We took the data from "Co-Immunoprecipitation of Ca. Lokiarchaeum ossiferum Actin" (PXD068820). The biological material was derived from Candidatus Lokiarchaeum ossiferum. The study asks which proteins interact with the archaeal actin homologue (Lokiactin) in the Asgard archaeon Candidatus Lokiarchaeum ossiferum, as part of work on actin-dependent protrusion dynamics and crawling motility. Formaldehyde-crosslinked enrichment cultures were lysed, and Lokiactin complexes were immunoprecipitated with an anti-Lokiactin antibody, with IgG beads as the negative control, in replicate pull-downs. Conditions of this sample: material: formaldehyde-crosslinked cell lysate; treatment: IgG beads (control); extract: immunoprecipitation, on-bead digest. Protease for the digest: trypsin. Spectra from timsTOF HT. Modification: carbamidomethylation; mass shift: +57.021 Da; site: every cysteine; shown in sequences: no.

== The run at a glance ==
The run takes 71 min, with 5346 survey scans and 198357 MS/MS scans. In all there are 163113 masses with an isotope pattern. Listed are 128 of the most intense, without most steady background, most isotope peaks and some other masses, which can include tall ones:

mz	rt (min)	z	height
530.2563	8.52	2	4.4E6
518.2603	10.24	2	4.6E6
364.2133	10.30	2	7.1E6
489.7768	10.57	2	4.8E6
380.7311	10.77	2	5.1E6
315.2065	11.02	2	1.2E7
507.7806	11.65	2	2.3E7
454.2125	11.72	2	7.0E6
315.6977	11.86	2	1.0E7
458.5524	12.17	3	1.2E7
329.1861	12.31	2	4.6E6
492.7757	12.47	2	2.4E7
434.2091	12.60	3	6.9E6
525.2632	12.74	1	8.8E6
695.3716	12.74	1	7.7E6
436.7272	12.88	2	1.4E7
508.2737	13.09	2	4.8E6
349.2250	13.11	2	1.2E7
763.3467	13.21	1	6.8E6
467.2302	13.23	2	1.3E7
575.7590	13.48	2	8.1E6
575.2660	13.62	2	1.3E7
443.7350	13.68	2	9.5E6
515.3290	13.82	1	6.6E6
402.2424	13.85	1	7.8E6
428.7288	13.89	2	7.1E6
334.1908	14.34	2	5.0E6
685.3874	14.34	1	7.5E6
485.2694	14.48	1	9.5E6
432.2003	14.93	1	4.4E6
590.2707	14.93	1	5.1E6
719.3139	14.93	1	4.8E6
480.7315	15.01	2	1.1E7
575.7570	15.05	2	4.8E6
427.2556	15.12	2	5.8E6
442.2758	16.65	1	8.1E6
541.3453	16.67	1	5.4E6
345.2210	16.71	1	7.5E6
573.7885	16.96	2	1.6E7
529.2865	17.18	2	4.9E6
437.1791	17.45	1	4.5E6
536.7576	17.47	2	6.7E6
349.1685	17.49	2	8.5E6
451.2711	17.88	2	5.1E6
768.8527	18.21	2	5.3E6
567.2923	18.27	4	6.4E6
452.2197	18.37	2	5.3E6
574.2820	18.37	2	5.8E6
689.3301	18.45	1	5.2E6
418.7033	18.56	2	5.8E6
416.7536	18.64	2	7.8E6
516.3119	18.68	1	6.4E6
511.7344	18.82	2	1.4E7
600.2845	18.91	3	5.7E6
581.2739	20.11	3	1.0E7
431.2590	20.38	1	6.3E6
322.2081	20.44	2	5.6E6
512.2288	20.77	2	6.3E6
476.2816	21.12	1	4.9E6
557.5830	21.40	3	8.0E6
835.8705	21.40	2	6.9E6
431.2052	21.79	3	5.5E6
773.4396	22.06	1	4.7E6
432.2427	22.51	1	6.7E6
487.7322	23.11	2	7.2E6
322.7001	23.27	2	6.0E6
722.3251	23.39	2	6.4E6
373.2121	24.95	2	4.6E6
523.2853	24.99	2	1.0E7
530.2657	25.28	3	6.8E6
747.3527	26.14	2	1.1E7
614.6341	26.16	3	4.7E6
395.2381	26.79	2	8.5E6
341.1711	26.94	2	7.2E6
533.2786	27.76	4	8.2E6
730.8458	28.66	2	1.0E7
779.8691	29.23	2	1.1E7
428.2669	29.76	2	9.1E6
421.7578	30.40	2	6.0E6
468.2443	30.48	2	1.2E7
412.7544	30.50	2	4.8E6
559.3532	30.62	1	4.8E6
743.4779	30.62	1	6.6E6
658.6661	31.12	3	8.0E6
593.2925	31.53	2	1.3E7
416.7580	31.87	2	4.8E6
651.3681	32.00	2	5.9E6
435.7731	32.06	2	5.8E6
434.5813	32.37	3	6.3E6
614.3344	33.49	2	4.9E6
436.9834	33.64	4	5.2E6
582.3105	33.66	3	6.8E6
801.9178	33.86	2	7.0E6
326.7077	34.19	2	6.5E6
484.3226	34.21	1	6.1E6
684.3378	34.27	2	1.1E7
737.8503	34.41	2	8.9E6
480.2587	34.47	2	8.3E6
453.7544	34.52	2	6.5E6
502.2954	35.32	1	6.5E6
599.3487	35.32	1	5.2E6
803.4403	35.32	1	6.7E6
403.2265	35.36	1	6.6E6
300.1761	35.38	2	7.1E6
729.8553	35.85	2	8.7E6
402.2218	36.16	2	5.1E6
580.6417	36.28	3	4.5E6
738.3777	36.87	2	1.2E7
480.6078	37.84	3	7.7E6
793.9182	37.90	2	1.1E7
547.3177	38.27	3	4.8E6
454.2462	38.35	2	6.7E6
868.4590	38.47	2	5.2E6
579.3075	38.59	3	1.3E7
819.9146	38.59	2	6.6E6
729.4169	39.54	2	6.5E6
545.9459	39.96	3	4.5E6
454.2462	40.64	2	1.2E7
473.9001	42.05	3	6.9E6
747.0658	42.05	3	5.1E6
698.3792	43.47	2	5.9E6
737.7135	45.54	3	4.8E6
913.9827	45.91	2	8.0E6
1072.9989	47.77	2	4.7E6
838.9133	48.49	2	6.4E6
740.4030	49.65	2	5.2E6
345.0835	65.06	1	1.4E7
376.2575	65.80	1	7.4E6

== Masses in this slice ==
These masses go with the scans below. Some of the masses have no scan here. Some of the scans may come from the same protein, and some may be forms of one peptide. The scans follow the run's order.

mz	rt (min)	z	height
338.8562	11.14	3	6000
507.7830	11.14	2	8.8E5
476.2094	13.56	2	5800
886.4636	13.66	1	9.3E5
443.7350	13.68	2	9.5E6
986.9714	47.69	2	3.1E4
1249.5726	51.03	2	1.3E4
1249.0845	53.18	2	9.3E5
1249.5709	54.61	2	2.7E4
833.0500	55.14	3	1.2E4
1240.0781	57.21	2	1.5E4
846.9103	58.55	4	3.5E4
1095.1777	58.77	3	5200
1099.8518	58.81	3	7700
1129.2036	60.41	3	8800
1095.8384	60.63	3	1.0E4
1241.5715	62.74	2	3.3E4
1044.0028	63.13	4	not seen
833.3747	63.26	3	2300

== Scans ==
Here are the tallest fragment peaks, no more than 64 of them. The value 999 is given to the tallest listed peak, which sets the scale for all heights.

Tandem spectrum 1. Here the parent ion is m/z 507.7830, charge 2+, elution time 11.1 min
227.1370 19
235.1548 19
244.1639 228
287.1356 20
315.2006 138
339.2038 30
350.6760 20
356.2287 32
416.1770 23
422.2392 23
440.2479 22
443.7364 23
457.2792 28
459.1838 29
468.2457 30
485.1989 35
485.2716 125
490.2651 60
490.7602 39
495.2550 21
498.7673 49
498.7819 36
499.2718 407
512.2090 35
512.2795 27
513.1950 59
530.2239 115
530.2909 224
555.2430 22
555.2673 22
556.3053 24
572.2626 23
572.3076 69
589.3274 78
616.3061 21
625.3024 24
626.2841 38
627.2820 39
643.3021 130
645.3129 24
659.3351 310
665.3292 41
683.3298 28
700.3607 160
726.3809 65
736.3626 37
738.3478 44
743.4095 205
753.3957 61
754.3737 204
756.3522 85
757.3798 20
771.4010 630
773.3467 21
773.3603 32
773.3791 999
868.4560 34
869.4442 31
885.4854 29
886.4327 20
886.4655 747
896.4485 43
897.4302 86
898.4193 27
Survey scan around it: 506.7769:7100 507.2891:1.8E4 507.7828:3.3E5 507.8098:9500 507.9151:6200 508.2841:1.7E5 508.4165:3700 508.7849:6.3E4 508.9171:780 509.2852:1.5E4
Matched peaks: 244.1639 [y2+ +PK], 315.2006 [y3+ +A], 530.2909 [y5+ +SQ], 659.3351 [y6+ +E], 773.3791 [y7+ +N], 886.4655 [y8+ +L], 443.7364 [y8++], 356.2287 [b3+ +KLN], 485.2716 [b4+ +E], 572.3076 [b5+ +S], 700.3607 [b6+ +Q], 771.4010 [b7+ +A], 868.4560 [b8+ +P], 227.1370 [y2-NH3+], 512.2795 [y5-H2O+], 756.3522 [y7-NH3+], 869.4442 [y8-NH3+], 339.2038 [b3-NH3+], 468.2457 [b4-NH3+], 555.2673 [b5-NH3+], 683.3298 [b6-NH3+], 753.3957 [b7-H2O+], 754.3737 [b7-NH3+], 457.2792 [a4+], 743.4095 [a7+], 498.7819 [parent-H2O++], 499.2718 [parent-NH3++], 287.1356 [int SQA], 416.1770 [int ESQA], 459.1838 [int NESQ]
Candidate peptides:
1. KLNESQAPK: very high, 99%
Protein: Immunoglobulin G-binding protein A (spa, P38507, Staphylococcus aureus), a common contaminant

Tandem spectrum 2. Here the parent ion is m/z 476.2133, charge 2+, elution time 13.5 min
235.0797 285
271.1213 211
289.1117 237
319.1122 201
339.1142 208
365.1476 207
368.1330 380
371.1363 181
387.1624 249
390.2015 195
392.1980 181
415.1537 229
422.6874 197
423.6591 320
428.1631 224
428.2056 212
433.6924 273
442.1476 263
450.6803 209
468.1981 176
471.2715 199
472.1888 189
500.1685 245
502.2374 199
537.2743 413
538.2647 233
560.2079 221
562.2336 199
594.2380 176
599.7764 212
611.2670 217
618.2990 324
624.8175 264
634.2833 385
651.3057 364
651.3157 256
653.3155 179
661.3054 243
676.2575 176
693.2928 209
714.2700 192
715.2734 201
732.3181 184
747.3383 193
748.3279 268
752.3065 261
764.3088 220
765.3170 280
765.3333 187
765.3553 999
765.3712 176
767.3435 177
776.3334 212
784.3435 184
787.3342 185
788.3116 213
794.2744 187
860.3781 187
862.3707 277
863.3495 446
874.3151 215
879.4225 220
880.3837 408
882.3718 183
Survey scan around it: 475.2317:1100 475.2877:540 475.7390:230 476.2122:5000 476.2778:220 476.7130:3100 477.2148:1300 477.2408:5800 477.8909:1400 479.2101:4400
Matched peaks: 390.2015 [y3+ +NKE], 537.2743 [y4+ +F], 651.3057 [y5+ +N], 765.3553 [y6+ +N], 880.3837 [y7+ +D], 415.1537 [b4+], 562.2336 [b5+ +F], 676.2575 [b6+ +N], 634.2833 [y5-NH3+], 747.3383 [y6-H2O+], 748.3279 [y6-NH3+], 862.3707 [y7-H2O+], 863.3495 [y7-NH3+], 787.3342 [b7-NH3+], 387.1624 [a4+]
Candidate peptides:
1. ADNNFNKE: very high, 99%
Protein: Immunoglobulin G-binding protein A (spa, P38507, Staphylococcus aureus), a common contaminant

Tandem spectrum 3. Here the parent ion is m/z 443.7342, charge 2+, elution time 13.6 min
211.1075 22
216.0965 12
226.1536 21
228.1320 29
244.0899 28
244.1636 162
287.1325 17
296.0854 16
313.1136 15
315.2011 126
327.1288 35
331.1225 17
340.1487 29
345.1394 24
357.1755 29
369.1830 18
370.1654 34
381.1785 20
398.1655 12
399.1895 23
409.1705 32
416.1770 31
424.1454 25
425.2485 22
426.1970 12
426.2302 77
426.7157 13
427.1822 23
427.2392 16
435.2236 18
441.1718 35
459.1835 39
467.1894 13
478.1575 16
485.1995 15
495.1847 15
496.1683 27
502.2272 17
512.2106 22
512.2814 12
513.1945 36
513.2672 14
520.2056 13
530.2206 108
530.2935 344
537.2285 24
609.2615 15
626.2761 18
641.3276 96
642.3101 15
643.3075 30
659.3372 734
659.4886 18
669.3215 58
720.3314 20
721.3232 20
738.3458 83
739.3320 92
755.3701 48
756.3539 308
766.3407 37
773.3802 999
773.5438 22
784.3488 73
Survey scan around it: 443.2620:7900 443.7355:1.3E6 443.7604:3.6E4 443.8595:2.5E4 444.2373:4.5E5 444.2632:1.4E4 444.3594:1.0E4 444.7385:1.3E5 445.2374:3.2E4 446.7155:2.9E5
Against scan 1, this peptide measures about 128.10 Da lighter. The peaks in common include that scan's y2+, y3+, y5+, y6+ and y7+. Moved by the same mass: that scan's b3+ to 228.1320 (b2+ here), b4+ to 357.1755 (b3+ here), b7+ to 643.3075 (b6+ here).
Matched peaks: 244.1636 [y2+ +PK], 315.2011 [y3+ +A], 530.2935 [y5+ +SQ], 659.3372 [y6+ +E], 773.3802 [y7+ +N], 228.1320 [b2+ +LN], 357.1755 [b3+ +E], 643.3075 [b6+ +SQA], 226.1536 [y2-H2O+], 425.2485 [y4-H2O+], 426.2302 [y4-NH3+], 512.2814 [y5-H2O+], 513.2672 [y5-NH3+], 641.3276 [y6-H2O+], 642.3101 [y6-NH3+], 755.3701 [y7-H2O+], 756.3539 [y7-NH3+], 211.1075 [b2-NH3+], 340.1487 [b3-NH3+], 426.1970 [b4-H2O+], 427.1822 [b4-NH3+], 626.2761 [b6-NH3+], 435.2236 [parent-NH3++], 216.0965 [int SQ], 287.1325 [int SQA], 313.1136 [int NES-H2O], 327.1288 [int ESQ-H2O], 331.1225 [int NES], 345.1394 [int ESQ], 416.1770 [int ESQA], 459.1835 [int NESQ]
Candidate peptides:
1. LNESQAPK: very high, 99%
Protein: Immunoglobulin G-binding protein A (spa, P38507, Staphylococcus aureus), a common contaminant

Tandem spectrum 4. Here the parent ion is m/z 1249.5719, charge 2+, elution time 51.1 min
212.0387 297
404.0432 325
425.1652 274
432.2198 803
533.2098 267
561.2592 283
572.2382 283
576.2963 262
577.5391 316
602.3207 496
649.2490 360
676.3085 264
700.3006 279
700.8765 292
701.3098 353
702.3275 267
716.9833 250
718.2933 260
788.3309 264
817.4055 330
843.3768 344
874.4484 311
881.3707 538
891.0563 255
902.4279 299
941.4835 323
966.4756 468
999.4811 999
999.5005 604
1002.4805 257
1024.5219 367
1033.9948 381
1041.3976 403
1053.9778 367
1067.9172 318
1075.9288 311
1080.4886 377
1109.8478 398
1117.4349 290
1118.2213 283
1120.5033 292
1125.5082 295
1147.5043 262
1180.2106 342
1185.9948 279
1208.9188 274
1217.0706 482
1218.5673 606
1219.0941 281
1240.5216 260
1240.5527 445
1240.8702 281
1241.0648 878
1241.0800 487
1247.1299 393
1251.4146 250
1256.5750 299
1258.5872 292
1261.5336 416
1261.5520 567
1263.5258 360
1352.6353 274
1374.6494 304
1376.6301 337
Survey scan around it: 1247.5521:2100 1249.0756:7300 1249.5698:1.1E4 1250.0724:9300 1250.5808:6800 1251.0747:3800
Matched peaks: 432.2198 [y3+ +EQR], 561.2592 [y4+ +E], 902.4279 [y7+ +NLN], 999.4811 [y8+ +P], 1261.5520 [y10+ +N(+0.98)M(+15.99)], 1374.6494 [y11+ +L], 1120.5033 [y18++], 881.3707 [b7+], 700.3006 [b6-H2O+], 1218.5673 [b10-H2O+], 1217.0706 [parent-CH4SO++], 1240.5527 [parent-NH3++], 701.3098 [b6-H2O+ M+1], 1241.0648 [parent-NH3++ M+1]
Candidate peptides:
1. EQQNAFYEILN(+0.98)M(+15.99)PNLNEEQR picked at isotope +1: low, 45%
Protein: Immunoglobulin G-binding protein A (spa, P38507, Staphylococcus aureus), a common contaminant, if the peptide is right

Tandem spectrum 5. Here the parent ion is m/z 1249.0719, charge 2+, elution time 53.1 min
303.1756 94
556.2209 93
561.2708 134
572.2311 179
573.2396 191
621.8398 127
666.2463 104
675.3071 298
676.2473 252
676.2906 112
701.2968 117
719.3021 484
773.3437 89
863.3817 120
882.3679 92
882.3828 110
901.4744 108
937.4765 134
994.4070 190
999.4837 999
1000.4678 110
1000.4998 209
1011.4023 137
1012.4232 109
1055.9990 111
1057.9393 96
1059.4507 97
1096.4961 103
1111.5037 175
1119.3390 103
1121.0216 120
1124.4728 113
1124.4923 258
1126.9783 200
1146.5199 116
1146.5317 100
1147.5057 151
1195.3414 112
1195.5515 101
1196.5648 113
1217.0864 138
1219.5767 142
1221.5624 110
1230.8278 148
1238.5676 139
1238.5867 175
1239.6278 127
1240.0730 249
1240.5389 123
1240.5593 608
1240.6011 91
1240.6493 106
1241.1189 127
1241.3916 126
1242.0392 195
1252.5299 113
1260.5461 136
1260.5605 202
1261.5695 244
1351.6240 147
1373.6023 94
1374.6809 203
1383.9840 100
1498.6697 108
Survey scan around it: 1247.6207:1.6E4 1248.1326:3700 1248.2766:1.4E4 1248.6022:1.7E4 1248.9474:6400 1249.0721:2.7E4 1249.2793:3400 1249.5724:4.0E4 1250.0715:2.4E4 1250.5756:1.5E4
Matched peaks: 303.1756 [y2+ +QR], 561.2708 [y4+ +EE], 675.3071 [y5+ +N], 999.4837 [y8+ +PNL], 1146.5199 [y9+ +M(+15.99)], 1260.5605 [y10+ +N], 1055.9990 [y17++], 572.2311 [b5+], 719.3021 [b6+ +F], 882.3679 [b7+ +Y], 1011.4023 [b8+ +E], 1124.4923 [b9+ +I], 1351.6240 [b11+ +LN], 1498.6697 [b12+ +M(+15.99)], 1196.5648 [y10-CH4SO+], 1111.5037 [y18-NH3++], 701.2968 [b6-H2O+], 1219.5767 [b10-H2O+], 1096.4961 [a9+], 1240.0730 [parent-H2O++], 1240.5593 [parent-NH3++], 1261.5695 [y10+ M+1]
Candidate peptides:
1. EQ(+0.98)QNAFYEILNM(+15.99)PNLNEEQR: low, 50%
2. EQQN(+0.98)AFYEILNM(+15.99)PNLNEEQR: very low, 25%
3. EQQ(+0.98)NAFYEILNM(+15.99)PNLNEEQR: very low, 25%
Same sequence; the site is what is uncertain.
Protein: Immunoglobulin G-binding protein A (spa, P38507, Staphylococcus aureus), a common contaminant

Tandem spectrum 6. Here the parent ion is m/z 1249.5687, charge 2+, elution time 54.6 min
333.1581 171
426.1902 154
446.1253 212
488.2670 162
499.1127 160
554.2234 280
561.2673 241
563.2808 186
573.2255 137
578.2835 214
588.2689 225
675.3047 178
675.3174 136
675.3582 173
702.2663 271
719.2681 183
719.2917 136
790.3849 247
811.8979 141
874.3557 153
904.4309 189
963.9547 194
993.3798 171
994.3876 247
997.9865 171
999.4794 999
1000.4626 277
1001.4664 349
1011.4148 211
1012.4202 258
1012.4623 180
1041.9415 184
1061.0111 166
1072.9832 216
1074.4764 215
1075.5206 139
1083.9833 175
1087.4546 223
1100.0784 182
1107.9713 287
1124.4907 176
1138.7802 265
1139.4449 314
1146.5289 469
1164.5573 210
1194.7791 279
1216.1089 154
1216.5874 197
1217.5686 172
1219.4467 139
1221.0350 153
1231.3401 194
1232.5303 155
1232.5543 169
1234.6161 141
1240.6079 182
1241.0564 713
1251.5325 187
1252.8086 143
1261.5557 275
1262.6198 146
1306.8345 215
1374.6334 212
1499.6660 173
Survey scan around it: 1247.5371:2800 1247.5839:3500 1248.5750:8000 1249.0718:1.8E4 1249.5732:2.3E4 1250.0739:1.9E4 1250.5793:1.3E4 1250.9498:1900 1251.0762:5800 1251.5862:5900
Matched peaks: 561.2673 [y4+], 675.3047 [y5+ +N], 999.4794 [y8+ +PNL], 1146.5289 [y9+ +M(+15.99)], 1261.5557 [y10+ +N(+0.98)], 1374.6334 [y11+ +L], 963.9547 [y15++], 719.2917 [b6+], 1011.4148 [b8+ +YE], 1124.4907 [b9+ +I], 554.2234 [b5-H2O+], 702.2663 [b6-NH3+], 993.3798 [b8-H2O+], 994.3876 [b8-NH3+], 1217.5686 [parent-CH4SO++], 1241.0564 [parent-NH3++], 1012.4202 [b8+ M+1]
Candidate peptides:
1. EQQN(+0.98)AFYEILN(+0.98)M(+15.99)PNLNEEQR: very low, 25%
2. EQ(+0.98)QNAFYEILN(+0.98)M(+15.99)PNLNEEQR: very low, 15%
3. EQQ(+0.98)NAFYEILN(+0.98)M(+15.99)PNLNEEQR: very low, 5%
Same sequence; the site is what is uncertain.
Protein: Immunoglobulin G-binding protein A (spa, P38507, Staphylococcus aureus), a common contaminant, if the peptide is right

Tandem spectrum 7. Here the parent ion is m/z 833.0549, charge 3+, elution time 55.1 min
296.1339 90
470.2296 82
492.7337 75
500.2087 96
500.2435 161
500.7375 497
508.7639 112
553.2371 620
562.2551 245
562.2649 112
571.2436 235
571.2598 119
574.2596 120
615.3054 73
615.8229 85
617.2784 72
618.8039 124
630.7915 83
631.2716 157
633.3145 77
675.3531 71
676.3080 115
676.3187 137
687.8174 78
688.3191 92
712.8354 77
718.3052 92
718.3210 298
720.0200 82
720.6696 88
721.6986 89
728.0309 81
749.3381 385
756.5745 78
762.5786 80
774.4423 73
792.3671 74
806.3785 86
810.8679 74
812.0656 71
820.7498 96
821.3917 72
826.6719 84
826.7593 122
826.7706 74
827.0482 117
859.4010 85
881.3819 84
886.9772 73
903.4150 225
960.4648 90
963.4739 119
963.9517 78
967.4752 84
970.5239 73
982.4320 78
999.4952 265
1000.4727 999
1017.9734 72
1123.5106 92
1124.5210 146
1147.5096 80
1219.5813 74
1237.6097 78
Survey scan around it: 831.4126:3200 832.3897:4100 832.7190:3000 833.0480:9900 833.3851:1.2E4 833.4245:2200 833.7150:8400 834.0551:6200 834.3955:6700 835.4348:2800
Matched peaks: 562.2551 [y4+], 903.4150 [y7+ +NLN], 1000.4727 [y8+ +P], 500.7375 [y8++], 1147.5096 [y9+ +M(+15.99)], 574.2596 [y9++], 631.2716 [y10++ +N], 687.8174 [y11++ +L], 963.9517 [y15++], 500.2087 [b4+], 571.2436 [b5+ +A], 718.3210 [b6+ +F], 881.3819 [b7+ +Y], 1123.5106 [b9+ +EI], 553.2371 [b5-H2O+], 1219.5813 [b10-NH3+], 827.0482 [parent-H2O+++], 688.3191 [y11++ M+1]
Candidate peptides:
1. EQQNAFYEILNM(+15.99)PNLNEEQ(+0.98)R: low, 60%
2. EQQNAFYEILNM(+15.99)PNLN(+0.98)EEQR: very low, 20%
3. EQQNAFYEILNM(+15.99)PN(+0.98)LNEEQR: very low, 15%
Same sequence; the site is what is uncertain.
Protein: Immunoglobulin G-binding protein A (spa, P38507, Staphylococcus aureus), a common contaminant

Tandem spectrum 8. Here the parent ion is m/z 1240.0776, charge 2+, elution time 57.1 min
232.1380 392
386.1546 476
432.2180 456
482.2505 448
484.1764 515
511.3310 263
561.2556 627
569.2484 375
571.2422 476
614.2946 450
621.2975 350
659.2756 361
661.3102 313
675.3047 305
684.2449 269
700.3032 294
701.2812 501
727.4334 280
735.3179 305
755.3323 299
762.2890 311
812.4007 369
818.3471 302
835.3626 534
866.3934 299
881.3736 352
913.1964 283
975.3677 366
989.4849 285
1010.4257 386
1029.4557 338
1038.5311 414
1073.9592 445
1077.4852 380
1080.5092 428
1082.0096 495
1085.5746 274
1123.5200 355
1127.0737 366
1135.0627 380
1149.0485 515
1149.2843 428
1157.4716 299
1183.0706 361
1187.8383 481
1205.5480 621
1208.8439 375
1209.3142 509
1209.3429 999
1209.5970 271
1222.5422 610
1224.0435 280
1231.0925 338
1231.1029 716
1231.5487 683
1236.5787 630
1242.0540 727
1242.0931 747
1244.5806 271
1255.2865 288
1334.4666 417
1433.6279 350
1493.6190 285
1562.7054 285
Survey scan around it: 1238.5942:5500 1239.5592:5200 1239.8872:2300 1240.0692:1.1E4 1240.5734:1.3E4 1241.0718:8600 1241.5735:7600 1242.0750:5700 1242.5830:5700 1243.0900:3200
Matched peaks: 432.2180 [y3+ +EQR], 561.2556 [y4+ +E], 675.3047 [y5+ +N], 571.2422 [b5+], 881.3736 [b7+ +FY], 1010.4257 [b8+ +E], 1123.5200 [b9+ +I], 1236.5787 [b10+ +L], 700.3032 [b6-H2O+], 701.2812 [b6-NH3+], 1231.5487 [parent-NH3++]
Candidate peptides:
1. EQQNAFYEILN(-17.03)M(+15.99)PNLNEEQR: very low, 15%
2. EQQNAFYEILNM(+15.99)PN(-17.03)LNEEQR: very low, 15%
Same sequence; the site is what is uncertain.
Protein: Immunoglobulin G-binding protein A (spa, P38507, Staphylococcus aureus), a common contaminant, if the peptide is right

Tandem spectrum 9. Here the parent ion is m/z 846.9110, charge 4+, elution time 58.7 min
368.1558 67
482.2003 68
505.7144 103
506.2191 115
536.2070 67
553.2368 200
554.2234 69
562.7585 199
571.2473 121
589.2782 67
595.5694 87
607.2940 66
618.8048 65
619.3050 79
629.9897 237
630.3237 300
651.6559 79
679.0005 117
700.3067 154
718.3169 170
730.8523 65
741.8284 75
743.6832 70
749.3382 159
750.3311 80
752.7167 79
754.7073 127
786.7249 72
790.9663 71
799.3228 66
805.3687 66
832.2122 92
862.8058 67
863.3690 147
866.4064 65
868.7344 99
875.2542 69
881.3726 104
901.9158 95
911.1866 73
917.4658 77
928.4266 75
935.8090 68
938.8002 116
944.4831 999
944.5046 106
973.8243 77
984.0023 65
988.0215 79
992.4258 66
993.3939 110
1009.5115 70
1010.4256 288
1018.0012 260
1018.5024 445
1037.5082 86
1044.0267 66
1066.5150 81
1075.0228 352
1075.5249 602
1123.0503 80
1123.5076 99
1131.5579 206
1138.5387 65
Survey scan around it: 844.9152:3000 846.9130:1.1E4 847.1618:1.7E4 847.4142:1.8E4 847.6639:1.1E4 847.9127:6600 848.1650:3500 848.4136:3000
Matched peaks: 944.4831 [y16++], 629.9897 [y16+++], 1018.0012 [y17++ +M(+15.99)], 679.0005 [y17+++], 1075.0228 [y18++ +N], 1131.5579 [y19++ +L], 754.7073 [y19+++], 938.8002 [y23+++], 571.2473 [b5+], 718.3169 [b6+ +F], 881.3726 [b7+ +Y], 1010.4256 [b8+ +E], 1123.5076 [b9+ +I], 1066.5150 [y18-NH3++], 1123.0503 [y19-NH3++], 368.1558 [b3-H2O+], 482.2003 [b4-H2O+], 553.2368 [b5-H2O+], 554.2234 [b5-NH3+], 700.3067 [b6-H2O+], 863.3690 [b7-H2O+], 993.3939 [b8-NH3+], 630.3237 [y16+++ M+1], 1018.5024 [y17++ M+1], 1075.5249 [y18++ M+1]
Candidate peptides:
1. EQQNAFYEILNM(+15.99)PNLNEEQRN(+0.98)GFIQSLK: low, 55%
2. EQQNAFYEILNM(+15.99)PN(+0.98)LNEEQRNGFIQSLK: very low, 10%
3. EQQNAFYEILNM(+15.99)PNLN(+0.98)EEQRNGFIQSLK: very low, 10%
4. EQQNAFYEILNM(+15.99)PNLNEEQRNGFIQ(+0.98)SLK: very low, 10%
Same sequence; the site is what is uncertain.
Protein: Immunoglobulin G-binding protein A (spa, P38507, Staphylococcus aureus), a common contaminant, if the peptide is right

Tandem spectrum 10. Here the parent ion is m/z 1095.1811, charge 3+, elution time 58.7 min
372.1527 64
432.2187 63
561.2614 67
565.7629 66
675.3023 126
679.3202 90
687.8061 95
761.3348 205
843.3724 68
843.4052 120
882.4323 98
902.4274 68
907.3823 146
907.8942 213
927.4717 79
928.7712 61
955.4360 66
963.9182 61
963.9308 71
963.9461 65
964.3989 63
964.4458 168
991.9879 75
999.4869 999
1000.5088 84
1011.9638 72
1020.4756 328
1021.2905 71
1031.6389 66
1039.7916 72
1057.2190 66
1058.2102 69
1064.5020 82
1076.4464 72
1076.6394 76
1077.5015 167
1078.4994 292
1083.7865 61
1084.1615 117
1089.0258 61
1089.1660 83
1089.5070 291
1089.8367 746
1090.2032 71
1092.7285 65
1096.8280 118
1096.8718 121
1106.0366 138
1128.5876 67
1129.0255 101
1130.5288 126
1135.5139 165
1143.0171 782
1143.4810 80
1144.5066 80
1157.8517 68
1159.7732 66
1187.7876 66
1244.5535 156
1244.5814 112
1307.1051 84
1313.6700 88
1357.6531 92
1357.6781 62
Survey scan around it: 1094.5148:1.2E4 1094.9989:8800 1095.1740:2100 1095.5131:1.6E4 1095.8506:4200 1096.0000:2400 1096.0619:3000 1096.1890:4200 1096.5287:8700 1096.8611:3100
Matched peaks: 432.2187 [y3+ +EQR], 561.2614 [y4+ +E], 675.3023 [y5+ +N], 902.4274 [y7+ +NL], 999.4869 [y8+ +P], 1130.5288 [y9+ +M], 565.7629 [y9++], 1244.5814 [y10+ +N], 1357.6531 [y11+ +L], 679.3202 [y11++], 687.8061 [b12++], 761.3348 [b13++ +F], 907.3823 [b15++ +YE], 963.9308 [b16++ +I], 1020.4756 [b17++ +L], 1077.5015 [b18++ +N], 1143.0171 [b19++ +M], 955.4360 [b16-NH3++], 1011.9638 [b17-NH3++], 1089.1660 [parent-H2O+++], 1089.5070 [parent-NH3+++], 1089.8367 [parent-NH3+++ M+1]
Candidate peptides:
1. ADNNFNKEQQNAFYEILNMPNLNEEQR: high, 90%
Protein: Immunoglobulin G-binding protein A (spa, P38507, Staphylococcus aureus), a common contaminant

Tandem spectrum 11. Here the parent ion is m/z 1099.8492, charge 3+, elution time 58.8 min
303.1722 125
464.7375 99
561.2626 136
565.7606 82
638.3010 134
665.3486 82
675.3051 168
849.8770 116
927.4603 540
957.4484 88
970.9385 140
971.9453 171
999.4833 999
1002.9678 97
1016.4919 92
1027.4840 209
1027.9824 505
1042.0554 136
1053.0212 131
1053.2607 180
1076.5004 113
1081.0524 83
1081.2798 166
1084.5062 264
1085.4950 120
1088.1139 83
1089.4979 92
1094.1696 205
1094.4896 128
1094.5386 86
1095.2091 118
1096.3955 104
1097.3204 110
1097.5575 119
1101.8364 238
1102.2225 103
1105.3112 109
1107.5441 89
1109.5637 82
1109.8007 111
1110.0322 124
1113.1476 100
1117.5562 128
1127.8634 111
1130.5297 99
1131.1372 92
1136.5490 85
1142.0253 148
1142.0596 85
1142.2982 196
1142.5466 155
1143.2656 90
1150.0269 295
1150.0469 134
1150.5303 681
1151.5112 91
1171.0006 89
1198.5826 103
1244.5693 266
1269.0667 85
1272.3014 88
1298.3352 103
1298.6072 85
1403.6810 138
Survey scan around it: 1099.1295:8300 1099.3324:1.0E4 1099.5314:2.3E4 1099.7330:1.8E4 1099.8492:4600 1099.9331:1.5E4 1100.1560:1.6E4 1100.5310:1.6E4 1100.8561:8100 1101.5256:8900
Matched peaks: no assignments
Candidate peptides: no confident match

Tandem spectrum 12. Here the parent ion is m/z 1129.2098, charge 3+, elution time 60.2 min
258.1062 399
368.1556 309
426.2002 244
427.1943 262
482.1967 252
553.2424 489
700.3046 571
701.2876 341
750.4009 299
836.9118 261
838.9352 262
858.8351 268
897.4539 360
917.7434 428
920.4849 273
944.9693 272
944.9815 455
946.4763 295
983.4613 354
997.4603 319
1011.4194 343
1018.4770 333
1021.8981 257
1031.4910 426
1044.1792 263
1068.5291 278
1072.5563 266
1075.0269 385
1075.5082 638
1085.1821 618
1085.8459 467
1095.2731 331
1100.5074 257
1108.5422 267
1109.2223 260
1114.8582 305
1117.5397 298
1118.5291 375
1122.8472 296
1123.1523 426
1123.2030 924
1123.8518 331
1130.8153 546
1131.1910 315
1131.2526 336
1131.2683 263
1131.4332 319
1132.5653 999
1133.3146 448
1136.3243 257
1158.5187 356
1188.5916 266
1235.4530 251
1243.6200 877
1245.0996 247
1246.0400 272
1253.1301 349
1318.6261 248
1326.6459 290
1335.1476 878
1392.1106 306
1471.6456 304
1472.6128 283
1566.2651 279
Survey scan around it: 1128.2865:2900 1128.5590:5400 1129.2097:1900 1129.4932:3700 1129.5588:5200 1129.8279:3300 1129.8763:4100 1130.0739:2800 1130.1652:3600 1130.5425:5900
Matched peaks: 838.9352 [y14++], 944.9693 [y16++ +PN(+0.98)], 1018.4770 [y17++ +M(+15.99)], 1075.5082 [y18++ +N], 1188.5916 [y20++ +IL], 1253.1301 [y21++ +E], 258.1062 [b2+ +EQ], 368.1556 [b3-H2O+], 482.1967 [b4-H2O+], 553.2424 [b5-H2O+], 700.3046 [b6-H2O+], 701.2876 [b6-NH3+], 1123.2030 [parent-H2O+++]
Candidate peptides:
1. EQQNAFYEILNM(+15.99)PN(+0.98)LNEEQRN(+0.98)GFIQSLK: low, 45%
2. EQQNAFYEILNM(+15.99)PN(+0.98)LNEEQRNGFIQ(+0.98)SLK: very low, 10%
3. EQQNAFYEILNM(+15.99)PN(+0.98)LN(+0.98)EEQRNGFIQSLK: very low, 10%
4. EQQNAFYEILNM(+15.99)PNLNEEQRN(+0.98)GFIQ(+0.98)SLK: very low, 5%
Same sequence; the site is what is uncertain.
Protein: Immunoglobulin G-binding protein A (spa, P38507, Staphylococcus aureus), a common contaminant, if the peptide is right

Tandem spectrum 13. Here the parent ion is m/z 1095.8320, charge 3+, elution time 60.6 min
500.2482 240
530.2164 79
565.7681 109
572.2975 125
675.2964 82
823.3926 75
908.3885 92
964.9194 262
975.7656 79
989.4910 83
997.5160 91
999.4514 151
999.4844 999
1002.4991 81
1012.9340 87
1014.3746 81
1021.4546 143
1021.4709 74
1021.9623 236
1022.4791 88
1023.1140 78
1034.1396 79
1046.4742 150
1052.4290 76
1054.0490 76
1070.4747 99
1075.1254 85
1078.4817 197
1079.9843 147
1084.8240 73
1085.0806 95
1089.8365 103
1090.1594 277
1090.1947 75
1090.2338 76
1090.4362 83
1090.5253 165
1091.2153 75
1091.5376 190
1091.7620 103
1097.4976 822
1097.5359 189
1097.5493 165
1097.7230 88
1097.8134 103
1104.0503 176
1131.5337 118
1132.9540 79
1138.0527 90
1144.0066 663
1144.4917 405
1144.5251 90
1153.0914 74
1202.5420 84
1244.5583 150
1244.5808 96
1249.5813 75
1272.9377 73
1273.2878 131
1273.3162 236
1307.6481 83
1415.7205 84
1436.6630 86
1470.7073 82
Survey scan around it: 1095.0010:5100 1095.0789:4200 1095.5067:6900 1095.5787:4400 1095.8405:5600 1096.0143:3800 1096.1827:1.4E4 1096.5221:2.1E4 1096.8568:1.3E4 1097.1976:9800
Matched peaks: no assignments
Candidate peptides: no peptide assigned

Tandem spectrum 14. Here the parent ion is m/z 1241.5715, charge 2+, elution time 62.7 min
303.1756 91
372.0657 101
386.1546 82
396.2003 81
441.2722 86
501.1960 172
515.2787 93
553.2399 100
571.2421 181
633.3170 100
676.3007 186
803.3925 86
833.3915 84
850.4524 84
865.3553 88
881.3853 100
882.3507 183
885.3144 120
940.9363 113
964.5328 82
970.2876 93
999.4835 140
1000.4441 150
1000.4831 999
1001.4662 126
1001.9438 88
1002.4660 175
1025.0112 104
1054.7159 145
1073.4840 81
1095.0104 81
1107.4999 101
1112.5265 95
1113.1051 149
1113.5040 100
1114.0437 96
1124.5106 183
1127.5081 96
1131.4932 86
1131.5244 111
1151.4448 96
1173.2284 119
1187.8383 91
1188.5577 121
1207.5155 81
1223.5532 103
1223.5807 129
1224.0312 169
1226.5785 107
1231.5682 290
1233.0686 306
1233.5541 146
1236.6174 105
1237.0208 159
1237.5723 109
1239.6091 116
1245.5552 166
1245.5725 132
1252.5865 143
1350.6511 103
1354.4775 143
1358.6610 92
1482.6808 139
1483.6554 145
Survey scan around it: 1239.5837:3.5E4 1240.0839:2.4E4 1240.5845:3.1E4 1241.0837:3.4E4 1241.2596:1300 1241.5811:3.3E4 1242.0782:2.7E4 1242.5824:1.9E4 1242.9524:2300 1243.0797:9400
Matched peaks: 303.1756 [y2+ +QR], 676.3007 [y5+ +N(+0.98)EE], 1000.4831 [y8+ +PNL], 1131.5244 [y9+ +M], 1245.5552 [y10+ +N], 1358.6610 [y11+ +L], 1112.5265 [y18++], 571.2421 [b5+], 881.3853 [b7+ +FY], 1236.6174 [b10+ +EIL], 1350.6511 [b11+ +N], 1113.5040 [y9-H2O+], 553.2399 [b5-H2O+]
Candidate peptides:
1. EQQNAFYEILNMPNLN(+0.98)EEQR picked at isotope +1: low, 60%
Protein: Immunoglobulin G-binding protein A (spa, P38507, Staphylococcus aureus), a common contaminant, if the peptide is right

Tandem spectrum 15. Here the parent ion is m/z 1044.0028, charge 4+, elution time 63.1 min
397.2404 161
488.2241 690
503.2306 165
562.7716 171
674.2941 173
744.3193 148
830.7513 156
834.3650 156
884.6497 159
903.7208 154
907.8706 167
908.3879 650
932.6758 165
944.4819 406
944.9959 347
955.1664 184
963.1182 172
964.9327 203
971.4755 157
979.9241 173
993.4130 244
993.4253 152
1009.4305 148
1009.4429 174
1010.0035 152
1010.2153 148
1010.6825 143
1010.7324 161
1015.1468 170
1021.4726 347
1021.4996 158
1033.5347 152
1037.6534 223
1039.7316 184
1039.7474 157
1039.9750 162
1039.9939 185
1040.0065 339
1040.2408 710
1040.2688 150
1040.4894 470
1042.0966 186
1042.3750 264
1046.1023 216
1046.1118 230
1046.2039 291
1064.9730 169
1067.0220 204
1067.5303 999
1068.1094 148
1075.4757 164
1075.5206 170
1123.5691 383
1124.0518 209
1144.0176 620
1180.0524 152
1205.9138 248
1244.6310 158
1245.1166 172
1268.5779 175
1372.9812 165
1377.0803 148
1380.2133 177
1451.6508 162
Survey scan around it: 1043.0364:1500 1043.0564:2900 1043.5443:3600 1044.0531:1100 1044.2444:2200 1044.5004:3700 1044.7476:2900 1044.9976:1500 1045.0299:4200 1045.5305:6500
Matched peaks: no assignments
Candidate peptides: no confident match

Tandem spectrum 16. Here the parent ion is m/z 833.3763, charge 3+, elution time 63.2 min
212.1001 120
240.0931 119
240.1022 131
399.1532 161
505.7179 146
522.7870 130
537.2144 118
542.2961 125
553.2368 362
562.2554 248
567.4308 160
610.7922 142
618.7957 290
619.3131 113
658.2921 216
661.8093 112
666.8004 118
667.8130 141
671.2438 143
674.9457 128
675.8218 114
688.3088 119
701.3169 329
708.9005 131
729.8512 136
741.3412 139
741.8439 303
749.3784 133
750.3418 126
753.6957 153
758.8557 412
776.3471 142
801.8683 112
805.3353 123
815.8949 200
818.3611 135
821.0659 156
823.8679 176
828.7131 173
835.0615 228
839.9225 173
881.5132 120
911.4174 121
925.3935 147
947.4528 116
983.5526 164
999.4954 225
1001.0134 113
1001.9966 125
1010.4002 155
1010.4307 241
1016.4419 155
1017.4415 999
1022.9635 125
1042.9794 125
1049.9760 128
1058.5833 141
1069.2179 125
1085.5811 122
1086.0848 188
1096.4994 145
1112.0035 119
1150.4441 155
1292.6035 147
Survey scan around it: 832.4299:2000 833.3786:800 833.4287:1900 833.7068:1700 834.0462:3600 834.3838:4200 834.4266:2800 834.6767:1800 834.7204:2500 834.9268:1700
Matched peaks: 562.2554 [y4+], 1017.4415 [y8+], 688.3088 [y11++ +LNM], 1010.4307 [b8+], 1112.0035 [y18-H2O++], 240.1022 [b2-H2O+], 553.2368 [b5-H2O+]
Candidate peptides:
1. EQQNAFYEILNMP(+15.99)NLN(+0.98)EEQ(+0.98)R: very low, 35%
Protein: Immunoglobulin G-binding protein A (spa, P38507, Staphylococcus aureus), a common contaminant, if the peptide is right

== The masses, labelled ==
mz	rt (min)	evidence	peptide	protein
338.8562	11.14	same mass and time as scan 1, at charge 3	KLNESQAPK	spa of Staphylococcus aureus, a contaminant
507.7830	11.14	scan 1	KLNESQAPK	spa of Staphylococcus aureus, a contaminant
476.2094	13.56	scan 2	ADNNFNKE	spa of Staphylococcus aureus, a contaminant
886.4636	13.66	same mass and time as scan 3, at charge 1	LNESQAPK	spa of Staphylococcus aureus, a contaminant
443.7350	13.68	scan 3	LNESQAPK	spa of Staphylococcus aureus, a contaminant
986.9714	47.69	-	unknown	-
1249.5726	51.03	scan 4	EQQNAFYEILN(+0.98)M(+15.99)PNLNEEQR picked at isotope +1 (only a guess)	spa of Staphylococcus aureus, a contaminant, if the peptide is right
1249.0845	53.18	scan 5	EQ(+0.98)QNAFYEILNM(+15.99)PNLNEEQR (site uncertain)	spa of Staphylococcus aureus, a contaminant
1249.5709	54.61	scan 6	EQQN(+0.98)AFYEILN(+0.98)M(+15.99)PNLNEEQR (only a guess)	spa of Staphylococcus aureus, a contaminant, if the peptide is right
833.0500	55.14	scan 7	EQQNAFYEILNM(+15.99)PNLNEEQ(+0.98)R (site uncertain)	spa of Staphylococcus aureus, a contaminant
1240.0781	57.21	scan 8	EQQNAFYEILN(-17.03)M(+15.99)PNLNEEQR (only a guess)	spa of Staphylococcus aureus, a contaminant, if the peptide is right
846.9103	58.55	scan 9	EQQNAFYEILNM(+15.99)PNLNEEQRN(+0.98)GFIQSLK (uncertain)	spa of Staphylococcus aureus, a contaminant, if the peptide is right
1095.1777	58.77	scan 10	ADNNFNKEQQNAFYEILNMPNLNEEQR	spa of Staphylococcus aureus, a contaminant
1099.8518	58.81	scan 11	unknown	-
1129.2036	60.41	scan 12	EQQNAFYEILNM(+15.99)PN(+0.98)LNEEQRN(+0.98)GFIQSLK (only a guess)	spa of Staphylococcus aureus, a contaminant, if the peptide is right
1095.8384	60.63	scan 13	unknown	-
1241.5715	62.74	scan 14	EQQNAFYEILNMPNLN(+0.98)EEQR picked at isotope +1 (uncertain)	spa of Staphylococcus aureus, a contaminant, if the peptide is right
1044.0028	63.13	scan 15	unknown	-
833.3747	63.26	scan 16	EQQNAFYEILNMP(+15.99)NLN(+0.98)EEQ(+0.98)R (only a guess)	spa of Staphylococcus aureus, a contaminant, if the peptide is right

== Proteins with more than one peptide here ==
- Scans 1, 2, 3, 5, 7 and 10: 5 peptides of Immunoglobulin G-binding protein A (spa, P38507, Staphylococcus aureus), a common contaminant. These scans cover residues 145-180 of its 508 residues. Scans 4, 6, 8, 9, 12, 14 and 16 may belong here too.